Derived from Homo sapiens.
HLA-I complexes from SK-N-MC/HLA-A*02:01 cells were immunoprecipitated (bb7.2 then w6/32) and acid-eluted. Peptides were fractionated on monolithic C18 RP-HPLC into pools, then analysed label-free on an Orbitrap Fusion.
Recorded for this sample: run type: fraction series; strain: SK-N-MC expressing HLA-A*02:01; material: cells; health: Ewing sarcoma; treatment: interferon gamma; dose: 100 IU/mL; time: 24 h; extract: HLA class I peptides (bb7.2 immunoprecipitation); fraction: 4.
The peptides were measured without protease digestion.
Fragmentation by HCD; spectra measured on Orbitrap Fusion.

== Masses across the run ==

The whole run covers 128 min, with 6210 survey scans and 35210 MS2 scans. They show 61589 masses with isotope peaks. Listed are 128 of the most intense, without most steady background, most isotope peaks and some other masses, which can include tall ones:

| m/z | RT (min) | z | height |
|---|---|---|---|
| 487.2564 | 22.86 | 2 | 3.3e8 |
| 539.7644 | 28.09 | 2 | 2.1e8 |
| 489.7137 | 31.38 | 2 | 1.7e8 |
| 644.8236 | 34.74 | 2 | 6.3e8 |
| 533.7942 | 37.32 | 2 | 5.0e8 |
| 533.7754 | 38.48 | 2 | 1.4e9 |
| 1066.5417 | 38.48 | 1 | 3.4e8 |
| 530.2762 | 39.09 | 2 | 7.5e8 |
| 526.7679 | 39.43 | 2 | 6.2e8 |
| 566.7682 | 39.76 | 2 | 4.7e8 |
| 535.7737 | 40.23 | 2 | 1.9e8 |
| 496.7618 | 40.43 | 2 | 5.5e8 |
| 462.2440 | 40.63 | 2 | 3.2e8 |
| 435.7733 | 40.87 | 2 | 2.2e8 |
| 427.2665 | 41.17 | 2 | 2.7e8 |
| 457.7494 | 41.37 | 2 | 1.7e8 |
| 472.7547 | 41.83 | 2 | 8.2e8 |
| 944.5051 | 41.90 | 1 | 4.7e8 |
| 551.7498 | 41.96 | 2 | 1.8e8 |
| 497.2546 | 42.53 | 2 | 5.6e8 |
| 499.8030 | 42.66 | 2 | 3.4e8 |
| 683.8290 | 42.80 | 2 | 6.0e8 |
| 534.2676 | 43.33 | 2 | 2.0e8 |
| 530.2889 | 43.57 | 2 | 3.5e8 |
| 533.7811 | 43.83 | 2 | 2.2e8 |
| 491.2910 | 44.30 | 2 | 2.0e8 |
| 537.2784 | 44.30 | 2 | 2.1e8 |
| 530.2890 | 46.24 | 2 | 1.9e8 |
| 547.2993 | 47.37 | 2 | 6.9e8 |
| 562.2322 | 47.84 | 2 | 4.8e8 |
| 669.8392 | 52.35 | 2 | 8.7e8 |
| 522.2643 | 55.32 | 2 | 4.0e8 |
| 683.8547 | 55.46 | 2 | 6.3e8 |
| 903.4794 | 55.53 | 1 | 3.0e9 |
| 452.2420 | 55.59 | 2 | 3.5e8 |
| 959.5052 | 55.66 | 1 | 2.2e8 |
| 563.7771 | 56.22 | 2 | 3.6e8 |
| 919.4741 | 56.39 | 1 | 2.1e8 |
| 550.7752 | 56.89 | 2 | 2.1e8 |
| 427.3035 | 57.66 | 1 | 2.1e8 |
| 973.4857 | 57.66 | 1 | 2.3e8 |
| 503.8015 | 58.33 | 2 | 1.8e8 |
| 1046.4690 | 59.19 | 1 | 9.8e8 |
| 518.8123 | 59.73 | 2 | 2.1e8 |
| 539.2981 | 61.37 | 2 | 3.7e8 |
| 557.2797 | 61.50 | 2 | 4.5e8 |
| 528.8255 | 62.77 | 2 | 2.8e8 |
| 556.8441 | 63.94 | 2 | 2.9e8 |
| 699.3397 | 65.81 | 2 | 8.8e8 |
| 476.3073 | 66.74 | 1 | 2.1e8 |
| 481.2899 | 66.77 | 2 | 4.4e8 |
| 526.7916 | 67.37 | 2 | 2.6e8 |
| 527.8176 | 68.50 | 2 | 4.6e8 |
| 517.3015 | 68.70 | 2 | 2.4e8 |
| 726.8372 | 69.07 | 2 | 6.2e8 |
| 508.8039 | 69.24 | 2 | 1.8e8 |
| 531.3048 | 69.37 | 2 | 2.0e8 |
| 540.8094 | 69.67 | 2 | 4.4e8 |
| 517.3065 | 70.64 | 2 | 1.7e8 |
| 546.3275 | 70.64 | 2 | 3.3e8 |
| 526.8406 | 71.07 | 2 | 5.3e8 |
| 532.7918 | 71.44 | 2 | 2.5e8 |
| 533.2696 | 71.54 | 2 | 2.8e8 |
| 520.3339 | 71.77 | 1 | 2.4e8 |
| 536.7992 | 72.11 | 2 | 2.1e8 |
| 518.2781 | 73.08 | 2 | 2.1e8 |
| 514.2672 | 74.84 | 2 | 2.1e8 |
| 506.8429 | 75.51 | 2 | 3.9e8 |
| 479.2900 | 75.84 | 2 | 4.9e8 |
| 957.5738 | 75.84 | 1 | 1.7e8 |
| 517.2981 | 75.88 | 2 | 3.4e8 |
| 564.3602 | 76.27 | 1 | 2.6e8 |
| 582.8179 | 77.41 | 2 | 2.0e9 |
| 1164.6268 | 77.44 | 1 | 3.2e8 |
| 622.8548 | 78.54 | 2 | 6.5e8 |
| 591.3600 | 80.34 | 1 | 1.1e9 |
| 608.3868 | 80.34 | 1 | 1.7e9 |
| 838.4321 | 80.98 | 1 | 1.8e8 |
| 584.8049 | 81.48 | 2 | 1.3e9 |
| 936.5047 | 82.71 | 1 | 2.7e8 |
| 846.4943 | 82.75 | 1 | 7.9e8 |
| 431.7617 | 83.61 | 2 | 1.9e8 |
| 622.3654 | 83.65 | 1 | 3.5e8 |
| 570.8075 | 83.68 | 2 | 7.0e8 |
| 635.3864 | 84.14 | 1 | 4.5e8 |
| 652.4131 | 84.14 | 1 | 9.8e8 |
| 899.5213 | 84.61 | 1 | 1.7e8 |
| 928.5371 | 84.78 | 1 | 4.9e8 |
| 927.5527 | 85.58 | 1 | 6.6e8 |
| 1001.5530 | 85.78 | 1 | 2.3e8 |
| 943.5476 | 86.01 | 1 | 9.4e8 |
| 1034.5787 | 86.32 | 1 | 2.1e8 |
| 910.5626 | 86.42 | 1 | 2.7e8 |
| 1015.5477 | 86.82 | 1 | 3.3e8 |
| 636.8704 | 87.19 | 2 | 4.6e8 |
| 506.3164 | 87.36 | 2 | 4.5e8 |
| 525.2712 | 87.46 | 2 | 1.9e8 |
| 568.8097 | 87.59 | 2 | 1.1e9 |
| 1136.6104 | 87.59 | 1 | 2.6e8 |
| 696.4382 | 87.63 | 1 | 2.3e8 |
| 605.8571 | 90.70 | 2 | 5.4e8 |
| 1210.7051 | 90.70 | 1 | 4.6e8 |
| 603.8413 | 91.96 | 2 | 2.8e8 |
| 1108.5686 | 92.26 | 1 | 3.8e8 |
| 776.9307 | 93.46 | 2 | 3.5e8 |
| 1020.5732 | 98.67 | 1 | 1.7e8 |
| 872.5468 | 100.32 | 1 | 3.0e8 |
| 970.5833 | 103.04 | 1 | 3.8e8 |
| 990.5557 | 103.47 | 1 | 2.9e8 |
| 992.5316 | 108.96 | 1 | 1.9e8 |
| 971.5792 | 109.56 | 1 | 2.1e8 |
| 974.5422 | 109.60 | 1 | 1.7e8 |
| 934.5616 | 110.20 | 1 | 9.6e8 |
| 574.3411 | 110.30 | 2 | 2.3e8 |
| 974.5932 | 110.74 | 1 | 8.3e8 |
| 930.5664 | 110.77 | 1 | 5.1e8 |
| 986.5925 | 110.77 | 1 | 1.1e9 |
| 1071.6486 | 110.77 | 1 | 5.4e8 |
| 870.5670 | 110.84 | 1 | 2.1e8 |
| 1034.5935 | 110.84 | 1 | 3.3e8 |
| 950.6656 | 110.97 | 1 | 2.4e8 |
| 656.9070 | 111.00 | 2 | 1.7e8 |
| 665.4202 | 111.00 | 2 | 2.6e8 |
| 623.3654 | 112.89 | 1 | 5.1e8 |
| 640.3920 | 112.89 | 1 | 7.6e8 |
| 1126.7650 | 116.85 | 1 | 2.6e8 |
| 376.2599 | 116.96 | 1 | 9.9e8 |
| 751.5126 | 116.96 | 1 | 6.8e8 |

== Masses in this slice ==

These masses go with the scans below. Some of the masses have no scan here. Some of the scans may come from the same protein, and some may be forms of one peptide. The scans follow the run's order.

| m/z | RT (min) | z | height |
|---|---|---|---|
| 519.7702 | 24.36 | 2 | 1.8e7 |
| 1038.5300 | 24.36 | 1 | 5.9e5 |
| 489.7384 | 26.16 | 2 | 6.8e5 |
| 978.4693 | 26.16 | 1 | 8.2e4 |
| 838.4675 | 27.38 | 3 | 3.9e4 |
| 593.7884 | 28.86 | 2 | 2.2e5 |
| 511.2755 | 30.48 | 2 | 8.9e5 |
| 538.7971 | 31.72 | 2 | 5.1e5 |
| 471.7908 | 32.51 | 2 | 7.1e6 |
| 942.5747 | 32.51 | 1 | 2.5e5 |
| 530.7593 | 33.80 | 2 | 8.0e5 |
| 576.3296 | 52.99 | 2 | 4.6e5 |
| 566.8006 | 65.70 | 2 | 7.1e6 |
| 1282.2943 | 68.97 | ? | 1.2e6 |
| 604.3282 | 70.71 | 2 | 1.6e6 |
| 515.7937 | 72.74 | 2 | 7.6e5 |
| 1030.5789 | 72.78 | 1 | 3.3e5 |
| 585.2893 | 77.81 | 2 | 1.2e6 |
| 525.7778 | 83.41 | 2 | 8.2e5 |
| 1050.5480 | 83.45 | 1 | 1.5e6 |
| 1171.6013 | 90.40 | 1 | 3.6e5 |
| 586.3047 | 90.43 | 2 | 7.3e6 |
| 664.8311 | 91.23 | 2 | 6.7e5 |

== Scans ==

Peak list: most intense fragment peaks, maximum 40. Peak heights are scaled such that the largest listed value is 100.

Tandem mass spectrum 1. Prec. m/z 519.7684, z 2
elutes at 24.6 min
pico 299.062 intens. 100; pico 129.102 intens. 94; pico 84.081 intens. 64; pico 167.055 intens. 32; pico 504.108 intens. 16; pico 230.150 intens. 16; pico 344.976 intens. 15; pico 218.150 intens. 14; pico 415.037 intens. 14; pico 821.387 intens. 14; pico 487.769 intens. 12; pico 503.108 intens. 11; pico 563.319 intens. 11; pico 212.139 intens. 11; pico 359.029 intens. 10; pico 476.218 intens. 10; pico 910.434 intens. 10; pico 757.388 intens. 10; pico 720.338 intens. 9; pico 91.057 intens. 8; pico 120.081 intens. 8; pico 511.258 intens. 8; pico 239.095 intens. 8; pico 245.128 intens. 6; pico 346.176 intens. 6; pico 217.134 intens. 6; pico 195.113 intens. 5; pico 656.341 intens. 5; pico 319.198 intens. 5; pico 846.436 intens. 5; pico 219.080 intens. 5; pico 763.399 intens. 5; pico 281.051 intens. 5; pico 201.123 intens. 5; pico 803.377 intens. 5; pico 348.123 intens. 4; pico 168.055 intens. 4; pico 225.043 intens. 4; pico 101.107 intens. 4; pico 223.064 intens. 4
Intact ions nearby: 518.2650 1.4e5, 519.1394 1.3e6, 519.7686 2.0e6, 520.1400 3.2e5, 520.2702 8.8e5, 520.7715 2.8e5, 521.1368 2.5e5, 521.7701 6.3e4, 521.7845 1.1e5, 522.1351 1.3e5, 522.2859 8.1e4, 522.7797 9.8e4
Annotation: 218.150 (y2), 319.198 (y3), 563.319 (y5), 763.399 (y7), 910.434 (y8), 476.218 (b4), 720.338 (b6), 821.387 (b7), 201.123 (y2-NH3), 846.436 (y8-CH4SO), 212.139 (b2-CH4SO), 656.341 (b6-CH4SO), 757.388 (b7-CH4SO), 803.377 (b7-H2O), 101.107 (a1), 487.769 (parent-CH4SO++), 511.258 (parent-NH3++), 84.081 (imm K-NH3), 120.081 (imm F)
Best hit: KM[Oxidation]AEPFTKA
Confidence: 0.99
Not ruled out: -

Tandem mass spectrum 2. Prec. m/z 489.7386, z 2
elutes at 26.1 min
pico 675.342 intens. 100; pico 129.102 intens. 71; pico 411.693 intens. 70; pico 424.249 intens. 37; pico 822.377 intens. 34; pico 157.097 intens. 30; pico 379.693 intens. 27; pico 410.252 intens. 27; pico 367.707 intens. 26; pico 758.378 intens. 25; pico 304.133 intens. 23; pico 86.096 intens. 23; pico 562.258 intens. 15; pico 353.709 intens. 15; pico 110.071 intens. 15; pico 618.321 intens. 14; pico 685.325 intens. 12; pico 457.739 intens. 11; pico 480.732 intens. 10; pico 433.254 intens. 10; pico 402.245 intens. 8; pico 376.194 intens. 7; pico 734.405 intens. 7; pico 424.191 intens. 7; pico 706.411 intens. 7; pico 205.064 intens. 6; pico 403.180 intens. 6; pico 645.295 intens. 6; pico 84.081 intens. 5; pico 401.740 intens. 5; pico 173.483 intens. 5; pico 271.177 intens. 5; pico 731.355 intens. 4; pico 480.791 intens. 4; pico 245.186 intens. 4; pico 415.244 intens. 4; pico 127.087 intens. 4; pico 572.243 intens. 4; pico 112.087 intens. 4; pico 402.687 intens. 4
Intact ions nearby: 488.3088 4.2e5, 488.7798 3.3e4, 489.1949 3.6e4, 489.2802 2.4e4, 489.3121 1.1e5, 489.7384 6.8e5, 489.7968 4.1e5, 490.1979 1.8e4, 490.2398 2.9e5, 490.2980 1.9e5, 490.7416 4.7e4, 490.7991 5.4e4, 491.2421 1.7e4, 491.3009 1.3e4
Annotation: 402.245 (y3), 618.321 (y5), 675.342 (y6), 822.377 (y7), 411.693 (y7++), 157.097 (b2), 304.133 (b3), 424.191 (b8++), 271.177 (y2-NH3), 758.378 (y7-CH4SO), 379.693 (y7-CH4SO++), 402.687 (y7-H2O++), 403.180 (y7-NH3++), 129.102 (a2), 457.739 (parent-CH4SO++), 480.732 (parent-H2O++), 205.064 (internal M[Oxidation]G), 86.096 (imm L/I), 112.087 (imm R-NH3)
Best hit: GVM[Oxidation]GESNRL
Confidence: 0.99
Not ruled out: -

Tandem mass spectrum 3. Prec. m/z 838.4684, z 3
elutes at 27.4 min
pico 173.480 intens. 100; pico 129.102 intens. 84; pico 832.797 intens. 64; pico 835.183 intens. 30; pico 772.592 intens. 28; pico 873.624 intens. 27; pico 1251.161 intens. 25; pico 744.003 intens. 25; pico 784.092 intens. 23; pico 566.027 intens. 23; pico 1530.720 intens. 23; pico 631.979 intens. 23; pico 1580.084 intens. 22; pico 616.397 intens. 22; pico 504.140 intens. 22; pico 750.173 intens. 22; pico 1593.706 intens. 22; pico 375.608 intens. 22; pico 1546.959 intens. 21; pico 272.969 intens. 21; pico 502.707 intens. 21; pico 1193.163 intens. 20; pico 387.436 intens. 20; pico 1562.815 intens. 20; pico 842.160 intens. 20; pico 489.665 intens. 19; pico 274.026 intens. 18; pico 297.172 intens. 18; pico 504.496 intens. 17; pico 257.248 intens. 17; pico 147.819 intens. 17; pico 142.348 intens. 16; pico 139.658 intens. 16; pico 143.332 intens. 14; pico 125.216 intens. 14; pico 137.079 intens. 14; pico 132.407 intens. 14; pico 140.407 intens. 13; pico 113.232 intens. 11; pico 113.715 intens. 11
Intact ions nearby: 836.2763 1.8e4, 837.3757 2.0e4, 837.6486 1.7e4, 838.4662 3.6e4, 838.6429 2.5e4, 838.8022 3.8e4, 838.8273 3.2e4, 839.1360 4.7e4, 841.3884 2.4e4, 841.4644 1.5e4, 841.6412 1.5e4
Annotation: no assignments
Best hit: unassigned

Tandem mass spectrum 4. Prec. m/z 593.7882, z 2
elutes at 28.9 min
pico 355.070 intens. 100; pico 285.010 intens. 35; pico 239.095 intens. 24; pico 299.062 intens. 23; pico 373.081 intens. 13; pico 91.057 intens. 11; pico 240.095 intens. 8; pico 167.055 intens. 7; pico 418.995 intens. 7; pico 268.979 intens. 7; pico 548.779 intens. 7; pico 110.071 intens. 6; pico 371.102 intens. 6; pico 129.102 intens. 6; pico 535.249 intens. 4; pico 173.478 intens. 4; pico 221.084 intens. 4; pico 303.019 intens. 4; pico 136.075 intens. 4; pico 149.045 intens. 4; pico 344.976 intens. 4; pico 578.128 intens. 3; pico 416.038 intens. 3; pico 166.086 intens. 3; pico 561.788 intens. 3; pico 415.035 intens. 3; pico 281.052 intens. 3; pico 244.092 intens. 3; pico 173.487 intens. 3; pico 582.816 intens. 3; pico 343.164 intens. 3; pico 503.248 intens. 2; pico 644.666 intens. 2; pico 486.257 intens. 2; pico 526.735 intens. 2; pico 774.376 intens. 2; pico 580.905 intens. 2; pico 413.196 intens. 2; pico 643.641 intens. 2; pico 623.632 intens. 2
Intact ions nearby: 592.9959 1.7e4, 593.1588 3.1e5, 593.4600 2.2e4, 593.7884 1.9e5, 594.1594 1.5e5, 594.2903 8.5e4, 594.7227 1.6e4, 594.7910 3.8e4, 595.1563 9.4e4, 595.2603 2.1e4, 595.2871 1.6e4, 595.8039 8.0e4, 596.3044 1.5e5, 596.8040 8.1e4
Annotation: 774.376 (y6), 413.196 (b3), 535.249 (b8++), 343.164 (y3-H2O), 486.257 (b4-CH4SO), 526.735 (b8-NH3++), 561.788 (parent-CH4SO++), 110.071 (imm H), 136.075 (imm Y)
Best hit: KM[Oxidation]HHYINEV
Confidence: 0.90
Not ruled out: -

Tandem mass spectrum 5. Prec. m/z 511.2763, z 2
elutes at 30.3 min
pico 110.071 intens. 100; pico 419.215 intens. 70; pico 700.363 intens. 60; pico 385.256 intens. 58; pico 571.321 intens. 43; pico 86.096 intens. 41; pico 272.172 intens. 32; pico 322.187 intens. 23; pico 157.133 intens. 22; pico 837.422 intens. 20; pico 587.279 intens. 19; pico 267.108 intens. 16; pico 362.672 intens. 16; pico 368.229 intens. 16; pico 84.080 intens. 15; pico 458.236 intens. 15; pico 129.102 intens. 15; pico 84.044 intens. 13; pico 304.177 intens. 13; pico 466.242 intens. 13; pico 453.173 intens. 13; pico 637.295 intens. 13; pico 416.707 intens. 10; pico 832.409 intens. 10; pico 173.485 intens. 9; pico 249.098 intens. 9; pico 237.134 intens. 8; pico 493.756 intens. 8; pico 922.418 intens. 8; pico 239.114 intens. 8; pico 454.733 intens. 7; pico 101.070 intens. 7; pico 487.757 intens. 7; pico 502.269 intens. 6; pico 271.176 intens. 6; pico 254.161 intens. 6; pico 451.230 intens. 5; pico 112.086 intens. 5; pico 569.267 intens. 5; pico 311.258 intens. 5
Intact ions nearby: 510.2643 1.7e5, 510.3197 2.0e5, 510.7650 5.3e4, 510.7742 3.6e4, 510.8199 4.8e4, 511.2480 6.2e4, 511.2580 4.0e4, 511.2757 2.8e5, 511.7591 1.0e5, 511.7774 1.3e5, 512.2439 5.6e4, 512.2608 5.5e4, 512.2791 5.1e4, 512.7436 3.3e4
Annotation: 385.256 (y3), 571.321 (y5), 700.363 (y6), 837.422 (y7), 419.215 (y7++), 322.187 (b3), 451.230 (b4), 637.295 (b6), 271.176 (y2-NH3), 368.229 (y3-NH3), 304.177 (b3-H2O), 157.133 (a2), 502.269 (parent-H2O++), 239.114 (internal HE-CO), 249.098 (internal HE-H2O), 254.161 (internal PR), 267.108 (internal HE), 453.173 (internal HEGE), 84.044 (imm E-H2O), 86.096 (imm L/I), 110.071 (imm H), 112.086 (imm R-NH3)
Best hit: ALHEGEPRI
Confidence: 0.99
Not ruled out: -

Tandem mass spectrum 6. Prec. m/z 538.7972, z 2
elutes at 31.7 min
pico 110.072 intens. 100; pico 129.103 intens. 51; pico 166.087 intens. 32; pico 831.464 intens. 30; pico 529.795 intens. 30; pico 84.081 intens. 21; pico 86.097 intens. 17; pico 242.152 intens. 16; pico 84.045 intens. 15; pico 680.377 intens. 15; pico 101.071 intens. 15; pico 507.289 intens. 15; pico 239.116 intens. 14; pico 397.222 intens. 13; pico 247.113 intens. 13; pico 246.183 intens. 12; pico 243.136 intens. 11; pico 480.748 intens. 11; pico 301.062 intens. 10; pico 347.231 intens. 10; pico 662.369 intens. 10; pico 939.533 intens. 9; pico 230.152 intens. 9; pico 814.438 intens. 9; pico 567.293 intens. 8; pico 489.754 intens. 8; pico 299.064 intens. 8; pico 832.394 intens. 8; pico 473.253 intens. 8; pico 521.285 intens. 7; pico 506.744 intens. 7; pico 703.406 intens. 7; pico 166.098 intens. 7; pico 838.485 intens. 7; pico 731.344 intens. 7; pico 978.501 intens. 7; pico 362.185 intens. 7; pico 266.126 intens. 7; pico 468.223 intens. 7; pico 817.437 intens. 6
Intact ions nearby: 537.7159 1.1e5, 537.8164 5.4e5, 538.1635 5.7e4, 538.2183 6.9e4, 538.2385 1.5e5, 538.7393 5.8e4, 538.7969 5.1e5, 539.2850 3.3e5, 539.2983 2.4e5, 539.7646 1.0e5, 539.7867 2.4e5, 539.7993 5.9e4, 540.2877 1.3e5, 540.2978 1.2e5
Annotation: 397.222 (y3), 838.485 (y7), 939.533 (y8), 239.116 (b2), 468.223 (b4), 567.293 (b5), 680.377 (b6), 817.437 (b7), 473.253 (b8++), 242.152 (y2-H2O), 243.136 (y2-NH3), 662.369 (b6-H2O), 529.795 (parent-H2O++), 266.126 (internal HQ), 84.045 (imm Q-NH3), 86.097 (imm L/I), 101.071 (imm Q), 110.072 (imm H)
Best hit: HTTQVIHQL
Confidence: 0.99
Not ruled out: -
Probable second peptide in the scan: VM[Oxidation]QENITKV, charge 2, m/z 539.28; its peaks: 246.183 (y2), 247.113 (b2), 347.231 (y3), 703.406 (y6), 731.344 (b6), 831.464 (y7), 832.394 (b7), 978.501 (y8)

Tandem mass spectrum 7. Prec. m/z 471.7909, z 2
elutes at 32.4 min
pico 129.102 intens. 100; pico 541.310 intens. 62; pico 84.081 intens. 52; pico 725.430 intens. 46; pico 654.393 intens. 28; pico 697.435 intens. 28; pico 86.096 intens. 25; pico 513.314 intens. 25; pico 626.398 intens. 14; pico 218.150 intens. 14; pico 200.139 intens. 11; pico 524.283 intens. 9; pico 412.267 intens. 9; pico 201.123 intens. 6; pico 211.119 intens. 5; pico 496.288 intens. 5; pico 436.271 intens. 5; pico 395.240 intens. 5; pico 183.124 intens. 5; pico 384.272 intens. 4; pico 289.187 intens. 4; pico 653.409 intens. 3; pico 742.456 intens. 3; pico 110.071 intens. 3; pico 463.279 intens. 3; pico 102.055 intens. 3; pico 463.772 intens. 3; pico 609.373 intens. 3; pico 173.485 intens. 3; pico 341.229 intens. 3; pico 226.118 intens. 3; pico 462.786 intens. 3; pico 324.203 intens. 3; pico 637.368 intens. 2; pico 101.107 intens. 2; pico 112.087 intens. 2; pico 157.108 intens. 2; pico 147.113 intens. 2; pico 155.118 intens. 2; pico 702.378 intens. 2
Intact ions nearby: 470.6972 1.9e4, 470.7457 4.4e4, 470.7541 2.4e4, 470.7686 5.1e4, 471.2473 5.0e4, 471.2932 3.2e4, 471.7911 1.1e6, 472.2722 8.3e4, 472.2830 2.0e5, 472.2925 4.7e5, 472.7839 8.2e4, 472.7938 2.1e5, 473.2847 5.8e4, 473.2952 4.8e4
Annotation: 218.150 (y2), 289.187 (y3), 341.229 (b3), 412.267 (b4), 541.310 (b5), 654.393 (b6), 725.430 (b7), 200.139 (y2-H2O), 201.123 (y2-NH3), 211.119 (b2-NH3), 324.203 (b3-NH3), 395.240 (b4-NH3), 524.283 (b5-NH3), 637.368 (b6-NH3), 384.272 (a4), 513.314 (a5), 626.398 (a6), 697.435 (a7), 462.786 (parent-H2O++), 463.279 (parent-NH3++), 84.081 (imm K-NH3), 86.096 (imm L/I), 101.107 (imm K), 102.055 (imm E), 112.087 (imm R-NH3)
Best hit: RALAEIAKA
Confidence: 0.99
Not ruled out: -

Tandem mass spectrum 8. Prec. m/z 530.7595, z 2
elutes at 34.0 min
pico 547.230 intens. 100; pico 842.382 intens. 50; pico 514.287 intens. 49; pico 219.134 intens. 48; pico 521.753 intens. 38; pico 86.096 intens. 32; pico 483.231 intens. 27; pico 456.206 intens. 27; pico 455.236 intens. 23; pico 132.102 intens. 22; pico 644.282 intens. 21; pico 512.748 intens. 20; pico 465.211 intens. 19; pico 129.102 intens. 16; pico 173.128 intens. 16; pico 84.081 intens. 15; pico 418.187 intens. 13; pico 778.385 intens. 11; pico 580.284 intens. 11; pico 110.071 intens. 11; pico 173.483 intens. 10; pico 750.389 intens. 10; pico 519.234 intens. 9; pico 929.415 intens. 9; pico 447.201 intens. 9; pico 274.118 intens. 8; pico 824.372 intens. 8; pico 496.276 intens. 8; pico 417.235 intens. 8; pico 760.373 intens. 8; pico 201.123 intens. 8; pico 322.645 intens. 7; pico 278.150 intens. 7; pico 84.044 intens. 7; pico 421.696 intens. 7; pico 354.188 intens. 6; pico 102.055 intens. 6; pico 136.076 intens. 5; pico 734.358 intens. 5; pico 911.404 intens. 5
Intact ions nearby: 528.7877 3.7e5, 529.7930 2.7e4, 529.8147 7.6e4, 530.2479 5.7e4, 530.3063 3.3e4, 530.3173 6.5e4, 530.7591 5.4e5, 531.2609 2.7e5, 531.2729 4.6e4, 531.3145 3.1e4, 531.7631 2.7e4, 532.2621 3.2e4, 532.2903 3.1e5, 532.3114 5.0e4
Annotation: 132.102 (y1), 219.134 (y2), 417.235 (y4), 514.287 (y5), 418.187 (b3), 547.230 (b4), 274.118 (b4++), 644.282 (b5), 322.645 (b5++), 842.382 (b7), 421.696 (b7++), 929.415 (b8), 465.211 (b8++), 201.123 (y2-H2O), 496.276 (y5-H2O), 354.188 (b3-CH4SO), 483.231 (b4-CH4SO), 580.284 (b5-CH4SO), 778.385 (b7-CH4SO), 824.372 (b7-H2O), 911.404 (b8-H2O), 456.206 (b8-H2O++), 519.234 (a4), 521.753 (parent-H2O++), 84.044 (imm E-H2O), 86.096 (imm L/I), 102.055 (imm E)
Best hit: RM[Oxidation]NEPPTSL
Confidence: 0.99
Not ruled out: -

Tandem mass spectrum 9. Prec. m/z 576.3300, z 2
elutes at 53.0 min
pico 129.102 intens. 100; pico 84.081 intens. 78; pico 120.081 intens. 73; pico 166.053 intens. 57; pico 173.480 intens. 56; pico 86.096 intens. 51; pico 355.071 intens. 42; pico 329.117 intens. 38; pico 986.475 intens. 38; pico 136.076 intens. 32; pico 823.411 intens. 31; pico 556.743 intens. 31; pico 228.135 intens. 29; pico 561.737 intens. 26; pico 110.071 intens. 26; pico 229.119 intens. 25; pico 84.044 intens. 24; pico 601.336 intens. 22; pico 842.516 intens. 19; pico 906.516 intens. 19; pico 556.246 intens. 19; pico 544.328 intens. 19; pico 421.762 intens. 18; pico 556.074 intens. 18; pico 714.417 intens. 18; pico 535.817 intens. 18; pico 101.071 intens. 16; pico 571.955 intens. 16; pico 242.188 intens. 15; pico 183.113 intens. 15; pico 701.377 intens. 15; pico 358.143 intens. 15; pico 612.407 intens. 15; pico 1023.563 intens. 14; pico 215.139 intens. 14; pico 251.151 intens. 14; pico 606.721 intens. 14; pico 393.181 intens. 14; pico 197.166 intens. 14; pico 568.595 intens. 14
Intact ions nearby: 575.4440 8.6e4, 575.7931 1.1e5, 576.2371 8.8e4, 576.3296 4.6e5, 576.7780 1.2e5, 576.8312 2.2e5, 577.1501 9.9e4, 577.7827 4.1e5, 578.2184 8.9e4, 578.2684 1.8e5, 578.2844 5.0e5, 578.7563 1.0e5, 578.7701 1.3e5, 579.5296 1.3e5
Annotation: 393.181 (y3), 1023.563 (y8), 242.188 (b2), 612.407 (b5), 906.516 (b7), 228.135 (y2-H2O), 229.119 (y2-NH3), 842.516 (b7-CH4SO), 544.328 (parent-CH4SO++), 84.044 (imm E-H2O), 84.081 (imm K-NH3), 86.096 (imm L/I), 101.071 (imm Q), 120.081 (imm F)
Best hit: KLKEIFM[Oxidation]QV
Confidence: 0.99
Not ruled out: -

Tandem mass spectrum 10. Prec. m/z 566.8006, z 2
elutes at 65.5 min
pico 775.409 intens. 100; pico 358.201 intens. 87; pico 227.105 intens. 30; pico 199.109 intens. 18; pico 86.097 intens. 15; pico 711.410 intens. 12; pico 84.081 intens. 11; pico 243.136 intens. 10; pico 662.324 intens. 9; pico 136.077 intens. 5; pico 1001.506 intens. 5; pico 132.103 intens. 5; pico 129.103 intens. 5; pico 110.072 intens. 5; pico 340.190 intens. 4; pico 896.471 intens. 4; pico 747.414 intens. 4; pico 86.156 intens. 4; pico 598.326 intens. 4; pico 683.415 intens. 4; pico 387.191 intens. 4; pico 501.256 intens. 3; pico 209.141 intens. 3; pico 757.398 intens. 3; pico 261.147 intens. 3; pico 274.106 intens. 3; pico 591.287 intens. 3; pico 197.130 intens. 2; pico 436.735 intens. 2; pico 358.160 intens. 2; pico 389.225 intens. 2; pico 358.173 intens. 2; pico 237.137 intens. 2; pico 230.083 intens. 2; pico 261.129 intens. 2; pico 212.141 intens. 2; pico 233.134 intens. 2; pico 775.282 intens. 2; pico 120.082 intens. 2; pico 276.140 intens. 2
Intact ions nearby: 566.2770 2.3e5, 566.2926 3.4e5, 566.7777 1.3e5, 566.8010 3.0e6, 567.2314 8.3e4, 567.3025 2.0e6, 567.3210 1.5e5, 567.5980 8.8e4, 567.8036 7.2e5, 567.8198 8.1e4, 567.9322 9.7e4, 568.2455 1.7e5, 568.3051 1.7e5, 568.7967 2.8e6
Annotation: 132.103 (y1), 261.147 (y2), 358.201 (y3), 276.140 (b2), 389.225 (b3), 591.287 (b5), 662.324 (b6), 775.409 (b7), 436.735 (b8++), 1001.506 (b9), 501.256 (b9++), 243.136 (y2-H2O), 340.190 (y3-H2O), 212.141 (b2-CH4SO), 598.326 (b6-CH4SO), 711.410 (b7-CH4SO), 757.398 (b7-H2O), 747.414 (a7), 199.109 (internal PE-CO), 227.105 (internal PE), 233.134 (internal M[Oxidation]I-CO), 261.129 (internal M[Oxidation]I), 274.106 (internal SDA), 387.191 (internal ISDA), 84.081 (imm K-NH3), 86.097 (imm L/I)
Best hit: KM[Oxidation]ISDAIPEL
Confidence: 0.99
Not ruled out: -

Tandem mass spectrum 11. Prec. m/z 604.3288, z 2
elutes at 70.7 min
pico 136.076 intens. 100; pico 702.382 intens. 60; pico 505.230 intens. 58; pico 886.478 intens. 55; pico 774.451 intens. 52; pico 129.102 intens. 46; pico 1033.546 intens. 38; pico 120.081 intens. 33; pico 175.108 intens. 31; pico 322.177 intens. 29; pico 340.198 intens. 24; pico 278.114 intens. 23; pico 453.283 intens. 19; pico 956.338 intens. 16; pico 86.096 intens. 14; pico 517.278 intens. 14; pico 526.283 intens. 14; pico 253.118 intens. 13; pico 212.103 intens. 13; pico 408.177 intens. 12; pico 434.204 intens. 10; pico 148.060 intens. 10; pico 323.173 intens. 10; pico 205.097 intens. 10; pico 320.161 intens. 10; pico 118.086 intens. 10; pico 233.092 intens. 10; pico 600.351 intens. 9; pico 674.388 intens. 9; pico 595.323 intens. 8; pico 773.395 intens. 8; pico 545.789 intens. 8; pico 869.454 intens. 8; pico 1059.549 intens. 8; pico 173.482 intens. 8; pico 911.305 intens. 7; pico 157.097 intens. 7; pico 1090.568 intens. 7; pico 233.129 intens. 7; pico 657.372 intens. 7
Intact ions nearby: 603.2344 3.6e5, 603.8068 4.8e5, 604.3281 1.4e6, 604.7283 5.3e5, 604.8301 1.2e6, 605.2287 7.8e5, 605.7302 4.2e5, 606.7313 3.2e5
Annotation: 118.086 (y1), 175.108 (y2), 322.177 (y3), 774.451 (y7), 526.283 (y9++), 157.097 (b2), 320.161 (b3), 434.204 (b4), 773.395 (b7), 886.478 (b8), 1033.546 (b9), 517.278 (b9++), 1090.568 (b10), 545.789 (b10++), 869.454 (b8-NH3), 129.102 (a2), 595.323 (parent-H2O++), 205.097 (internal FG), 212.103 (internal NP), 278.114 (internal YN), 340.198 (internal PNK), 453.283 (internal PNKI), 600.351 (internal PNKIF), 657.372 (internal PNKIFG), 86.096 (imm L/I), 120.081 (imm F), 136.076 (imm Y)
Best hit: GVYNPNKIFGV
Confidence: 0.99
Not ruled out: -

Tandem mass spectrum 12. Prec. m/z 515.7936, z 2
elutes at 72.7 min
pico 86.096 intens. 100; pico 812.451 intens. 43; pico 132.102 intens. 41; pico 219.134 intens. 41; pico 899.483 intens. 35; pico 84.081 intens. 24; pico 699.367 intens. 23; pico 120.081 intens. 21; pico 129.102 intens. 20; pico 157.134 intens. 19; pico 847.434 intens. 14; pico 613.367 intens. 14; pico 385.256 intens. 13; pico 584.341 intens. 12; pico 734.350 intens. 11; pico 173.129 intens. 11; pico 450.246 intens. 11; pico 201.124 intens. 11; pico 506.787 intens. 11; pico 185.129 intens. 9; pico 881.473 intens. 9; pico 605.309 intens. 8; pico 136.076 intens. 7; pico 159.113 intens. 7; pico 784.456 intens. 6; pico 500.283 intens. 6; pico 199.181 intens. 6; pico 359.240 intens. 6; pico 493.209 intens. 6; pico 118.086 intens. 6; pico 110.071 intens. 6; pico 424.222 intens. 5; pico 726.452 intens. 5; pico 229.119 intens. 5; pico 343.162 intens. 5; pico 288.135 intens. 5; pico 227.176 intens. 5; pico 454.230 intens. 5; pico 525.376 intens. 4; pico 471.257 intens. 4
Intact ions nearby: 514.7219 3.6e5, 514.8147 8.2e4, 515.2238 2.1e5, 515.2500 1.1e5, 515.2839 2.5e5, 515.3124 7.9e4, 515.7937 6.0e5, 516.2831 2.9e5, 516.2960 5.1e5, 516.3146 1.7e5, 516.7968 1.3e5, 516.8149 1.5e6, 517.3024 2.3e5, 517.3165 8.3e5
Annotation: 132.102 (y1), 219.134 (y2), 471.257 (b4), 584.341 (b5), 699.367 (b6), 812.451 (b7), 899.483 (b8), 450.246 (b8++), 201.124 (y2-H2O), 454.230 (b4-NH3), 881.473 (b8-H2O), 784.456 (a7), 506.787 (parent-H2O++), 229.119 (internal LD), 343.162 (internal LDN), 84.081 (imm K-NH3), 86.096 (imm L/I)
Best hit: KLDNIDLSL
Confidence: 0.99
Not ruled out: -
Probable second peptide in the scan: ALLEMDARL, charge 2, m/z 516.28; its peaks: 185.129 (b2), 359.240 (y3), 605.309 (y5), 734.350 (y6), 847.434 (y7)

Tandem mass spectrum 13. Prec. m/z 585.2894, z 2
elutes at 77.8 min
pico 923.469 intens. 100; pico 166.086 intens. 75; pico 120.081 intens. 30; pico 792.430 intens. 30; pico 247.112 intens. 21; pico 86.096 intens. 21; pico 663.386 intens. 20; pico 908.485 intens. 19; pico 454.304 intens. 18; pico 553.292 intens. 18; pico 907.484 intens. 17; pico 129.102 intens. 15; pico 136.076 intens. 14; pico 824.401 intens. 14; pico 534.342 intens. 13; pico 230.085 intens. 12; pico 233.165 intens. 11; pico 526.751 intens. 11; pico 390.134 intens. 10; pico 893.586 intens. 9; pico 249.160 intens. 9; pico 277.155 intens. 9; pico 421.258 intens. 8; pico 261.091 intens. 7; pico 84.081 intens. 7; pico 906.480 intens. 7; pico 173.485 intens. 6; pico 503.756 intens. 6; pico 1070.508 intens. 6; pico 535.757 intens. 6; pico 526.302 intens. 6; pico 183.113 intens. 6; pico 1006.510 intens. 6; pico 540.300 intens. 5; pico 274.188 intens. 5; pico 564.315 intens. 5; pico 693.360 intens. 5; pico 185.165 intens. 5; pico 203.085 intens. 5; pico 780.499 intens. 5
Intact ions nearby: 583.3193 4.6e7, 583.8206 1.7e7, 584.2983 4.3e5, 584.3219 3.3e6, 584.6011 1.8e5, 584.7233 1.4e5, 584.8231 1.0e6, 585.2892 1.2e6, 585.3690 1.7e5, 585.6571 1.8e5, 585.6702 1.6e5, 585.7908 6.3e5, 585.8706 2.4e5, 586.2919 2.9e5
Annotation: 274.188 (y2), 421.258 (y3), 534.342 (y4), 663.386 (y5), 792.430 (y6), 923.469 (y7), 1070.508 (y8), 535.757 (y8++), 247.112 (b2), 526.751 (b8++), 1006.510 (y8-CH4SO), 503.756 (y8-CH4SO++), 183.113 (b2-CH4SO), 553.292 (parent-CH4SO++), 261.091 (internal ME), 390.134 (internal MEE), 86.096 (imm L/I), 120.081 (imm F)
Best hit: VM[Oxidation]MEEIFRV
Confidence: 0.99
Not ruled out: -

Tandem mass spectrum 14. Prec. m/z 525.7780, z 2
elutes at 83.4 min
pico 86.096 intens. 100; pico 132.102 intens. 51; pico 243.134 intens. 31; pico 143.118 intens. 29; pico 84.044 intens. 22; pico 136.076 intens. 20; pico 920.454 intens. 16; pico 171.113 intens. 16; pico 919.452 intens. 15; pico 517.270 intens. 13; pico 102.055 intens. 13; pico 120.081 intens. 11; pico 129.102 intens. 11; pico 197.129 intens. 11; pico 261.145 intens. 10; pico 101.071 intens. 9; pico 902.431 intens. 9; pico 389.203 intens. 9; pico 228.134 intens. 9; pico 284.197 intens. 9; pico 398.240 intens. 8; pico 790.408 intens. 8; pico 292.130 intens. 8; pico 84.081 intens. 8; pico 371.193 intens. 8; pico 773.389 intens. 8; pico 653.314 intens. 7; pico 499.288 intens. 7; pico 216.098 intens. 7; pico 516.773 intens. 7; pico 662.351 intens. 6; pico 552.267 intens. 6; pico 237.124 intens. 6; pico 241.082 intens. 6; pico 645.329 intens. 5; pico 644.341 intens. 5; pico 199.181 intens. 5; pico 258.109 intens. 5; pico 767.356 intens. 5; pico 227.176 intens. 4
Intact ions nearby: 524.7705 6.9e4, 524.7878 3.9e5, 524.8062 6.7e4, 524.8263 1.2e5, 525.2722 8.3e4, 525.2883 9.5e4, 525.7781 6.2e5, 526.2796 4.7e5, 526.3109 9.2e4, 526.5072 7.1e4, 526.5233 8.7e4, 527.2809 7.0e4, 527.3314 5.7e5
Annotation: 132.102 (y1), 261.145 (y2), 389.203 (y3), 552.267 (y4), 653.314 (y5), 767.356 (y6), 171.113 (b2), 284.197 (b3), 398.240 (b4), 499.288 (b5), 662.351 (b6), 790.408 (b7), 919.452 (b8), 243.134 (y2-H2O), 371.193 (y3-H2O), 644.341 (b6-H2O), 645.329 (b6-NH3), 773.389 (b7-NH3), 902.431 (b8-NH3), 143.118 (a2), 516.773 (parent-H2O++), 199.181 (internal LL-CO), 216.098 (internal NT), 227.176 (internal LL), 228.134 (internal LN), 258.109 (internal QE), 292.130 (internal YQ), 84.044 (imm E-H2O), 86.096 (imm L/I), 101.071 (imm Q), 102.055 (imm E), 136.076 (imm Y), 920.454 (b8 isotope)
Best hit: GLLNTYQEL
Confidence: 0.99
Not ruled out: -

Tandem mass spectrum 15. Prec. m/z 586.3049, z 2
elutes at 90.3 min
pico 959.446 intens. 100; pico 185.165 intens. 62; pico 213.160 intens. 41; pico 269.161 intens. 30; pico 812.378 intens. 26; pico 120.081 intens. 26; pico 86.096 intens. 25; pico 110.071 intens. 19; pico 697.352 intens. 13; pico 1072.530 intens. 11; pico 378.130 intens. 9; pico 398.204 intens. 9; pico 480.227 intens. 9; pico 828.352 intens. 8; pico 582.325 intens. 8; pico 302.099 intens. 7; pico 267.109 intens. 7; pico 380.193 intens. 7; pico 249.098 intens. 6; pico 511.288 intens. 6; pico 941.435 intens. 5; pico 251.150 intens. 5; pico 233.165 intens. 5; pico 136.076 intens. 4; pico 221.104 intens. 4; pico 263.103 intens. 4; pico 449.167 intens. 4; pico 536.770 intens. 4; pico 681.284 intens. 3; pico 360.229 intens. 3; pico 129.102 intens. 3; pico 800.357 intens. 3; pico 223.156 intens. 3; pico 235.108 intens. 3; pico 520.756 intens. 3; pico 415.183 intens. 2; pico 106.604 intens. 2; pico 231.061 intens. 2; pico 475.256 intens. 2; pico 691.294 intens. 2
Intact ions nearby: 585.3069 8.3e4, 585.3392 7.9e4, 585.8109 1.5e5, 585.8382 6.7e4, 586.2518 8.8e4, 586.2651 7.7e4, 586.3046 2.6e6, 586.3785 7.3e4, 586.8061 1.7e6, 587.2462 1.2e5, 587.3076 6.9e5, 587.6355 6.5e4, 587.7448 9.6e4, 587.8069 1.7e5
Annotation: 269.161 (y2), 398.204 (y3), 511.288 (y4), 582.325 (y5), 697.352 (y6), 812.378 (y7), 959.446 (y8), 480.227 (y8++), 1072.530 (y9), 536.770 (y9++), 213.160 (b2), 360.229 (b3), 475.256 (b4), 520.756 (b9++), 251.150 (y2-H2O), 380.193 (y3-H2O), 941.435 (y8-H2O), 185.165 (a2), 231.061 (internal DD), 235.108 (internal FD-CO), 249.098 (internal EH-H2O), 263.103 (internal FD), 267.109 (internal EH), 302.099 (internal DDA), 378.130 (internal FDD), 415.183 (internal DDAL), 449.167 (internal FDDA), 86.096 (imm L/I), 110.071 (imm H), 120.081 (imm F)
Best hit: VLFDDALEHL
Confidence: 0.99
Not ruled out: -

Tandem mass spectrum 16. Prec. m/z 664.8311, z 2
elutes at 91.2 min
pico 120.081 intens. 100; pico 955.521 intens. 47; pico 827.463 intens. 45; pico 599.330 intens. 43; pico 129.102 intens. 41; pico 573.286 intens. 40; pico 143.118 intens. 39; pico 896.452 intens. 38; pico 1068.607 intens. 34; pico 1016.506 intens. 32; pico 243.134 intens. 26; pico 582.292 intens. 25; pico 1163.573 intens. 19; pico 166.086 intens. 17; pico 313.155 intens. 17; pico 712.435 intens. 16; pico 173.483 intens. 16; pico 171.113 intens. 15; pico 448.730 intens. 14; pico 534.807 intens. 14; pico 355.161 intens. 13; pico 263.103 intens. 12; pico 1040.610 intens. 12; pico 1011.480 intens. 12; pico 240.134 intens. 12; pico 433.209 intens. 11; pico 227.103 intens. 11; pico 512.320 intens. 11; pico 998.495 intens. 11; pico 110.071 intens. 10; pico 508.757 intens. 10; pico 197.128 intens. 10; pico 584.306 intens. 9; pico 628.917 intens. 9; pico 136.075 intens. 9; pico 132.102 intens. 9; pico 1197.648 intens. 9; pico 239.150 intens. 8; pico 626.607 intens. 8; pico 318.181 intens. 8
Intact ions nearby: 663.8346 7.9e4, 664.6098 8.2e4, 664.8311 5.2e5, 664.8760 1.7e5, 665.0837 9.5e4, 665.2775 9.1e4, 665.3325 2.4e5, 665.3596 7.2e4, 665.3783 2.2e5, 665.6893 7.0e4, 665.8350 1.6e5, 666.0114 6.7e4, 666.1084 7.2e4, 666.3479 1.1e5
Annotation: 166.086 (y1), 313.155 (y2), 896.452 (y7), 448.730 (y7++), 1011.480 (y8), 171.113 (b2), 318.181 (b3), 433.209 (b4), 1016.506 (b9), 508.757 (b9++), 1163.573 (b10), 582.292 (b10++), 998.495 (b9-H2O), 573.286 (b10-H2O++), 143.118 (a2), 227.103 (internal PE), 263.103 (internal FD), 355.161 (internal PEQ), 584.306 (internal PEQKT), 120.081 (imm F)
Best hit: GLFDPEQKTFF
Confidence: 0.99
Not ruled out: -

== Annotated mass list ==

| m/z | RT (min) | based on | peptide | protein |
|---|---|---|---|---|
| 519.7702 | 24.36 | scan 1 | KM[Oxidation]AEPFTKA | XPO5 |
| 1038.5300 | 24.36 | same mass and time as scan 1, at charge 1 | KM[Oxidation]AEPFTKA | XPO5 |
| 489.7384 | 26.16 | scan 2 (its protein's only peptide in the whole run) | GVM[Oxidation]GESNRL | RAP1GDS1 (rests on one peptide) |
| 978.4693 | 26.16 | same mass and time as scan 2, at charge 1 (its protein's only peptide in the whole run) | GVM[Oxidation]GESNRL | RAP1GDS1 (rests on one peptide) |
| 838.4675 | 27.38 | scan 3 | no label | - |
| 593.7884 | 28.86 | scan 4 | KM[Oxidation]HHYINEV | MYO16 |
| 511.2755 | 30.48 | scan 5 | ALHEGEPRI | DNAH10 |
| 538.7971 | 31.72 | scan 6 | HTTQVIHQL | MYO16 |
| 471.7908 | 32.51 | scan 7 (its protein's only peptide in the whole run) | RALAEIAKA | SFPQ (rests on one peptide) |
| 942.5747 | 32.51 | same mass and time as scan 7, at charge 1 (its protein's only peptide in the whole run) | RALAEIAKA | SFPQ (rests on one peptide) |
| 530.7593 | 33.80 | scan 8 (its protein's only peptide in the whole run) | RM[Oxidation]NEPPTSL | ATG7 (rests on one peptide) |
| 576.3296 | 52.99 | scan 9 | KLKEIFM[Oxidation]QV | MYH10 |
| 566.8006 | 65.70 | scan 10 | KM[Oxidation]ISDAIPEL | MDH2 |
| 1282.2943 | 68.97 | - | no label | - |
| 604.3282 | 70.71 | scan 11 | GVYNPNKIFGV | MDH2 |
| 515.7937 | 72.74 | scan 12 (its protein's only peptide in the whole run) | KLDNIDLSL | FREM1 (rests on one peptide) |
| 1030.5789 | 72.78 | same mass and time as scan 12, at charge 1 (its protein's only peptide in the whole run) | KLDNIDLSL | FREM1 (rests on one peptide) |
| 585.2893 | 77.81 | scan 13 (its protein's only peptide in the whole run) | VM[Oxidation]MEEIFRV | BLMH (rests on one peptide) |
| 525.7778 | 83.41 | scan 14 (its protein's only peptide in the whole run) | GLLNTYQEL | NLN (rests on one peptide) |
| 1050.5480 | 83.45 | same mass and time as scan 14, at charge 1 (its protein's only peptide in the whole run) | GLLNTYQEL | NLN (rests on one peptide) |
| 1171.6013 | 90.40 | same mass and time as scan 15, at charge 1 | VLFDDALEHL | DNAH10 |
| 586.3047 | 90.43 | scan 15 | VLFDDALEHL | DNAH10 |
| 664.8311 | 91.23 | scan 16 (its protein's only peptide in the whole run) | GLFDPEQKTFF | POLM (rests on one peptide) |

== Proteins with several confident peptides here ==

- Scans 4 and 6: 2 peptides of Unconventional myosin-XVI (MYO16, Q9Y6X6). These scans cover residues 801-809 and 1780-1788 of its 1858 residues.
- Scans 5 and 15: 2 peptides of Dynein axonemal heavy chain 10 (DNAH10, Q8IVF4). These scans cover residues 2737-2745 and 2776-2785 of its 4471 residues.
- Scans 10 and 11: 2 peptides of Malate dehydrogenase, mitochondrial (MDH2, P40926). These scans cover residues 159-169 and 314-323 of its 338 residues.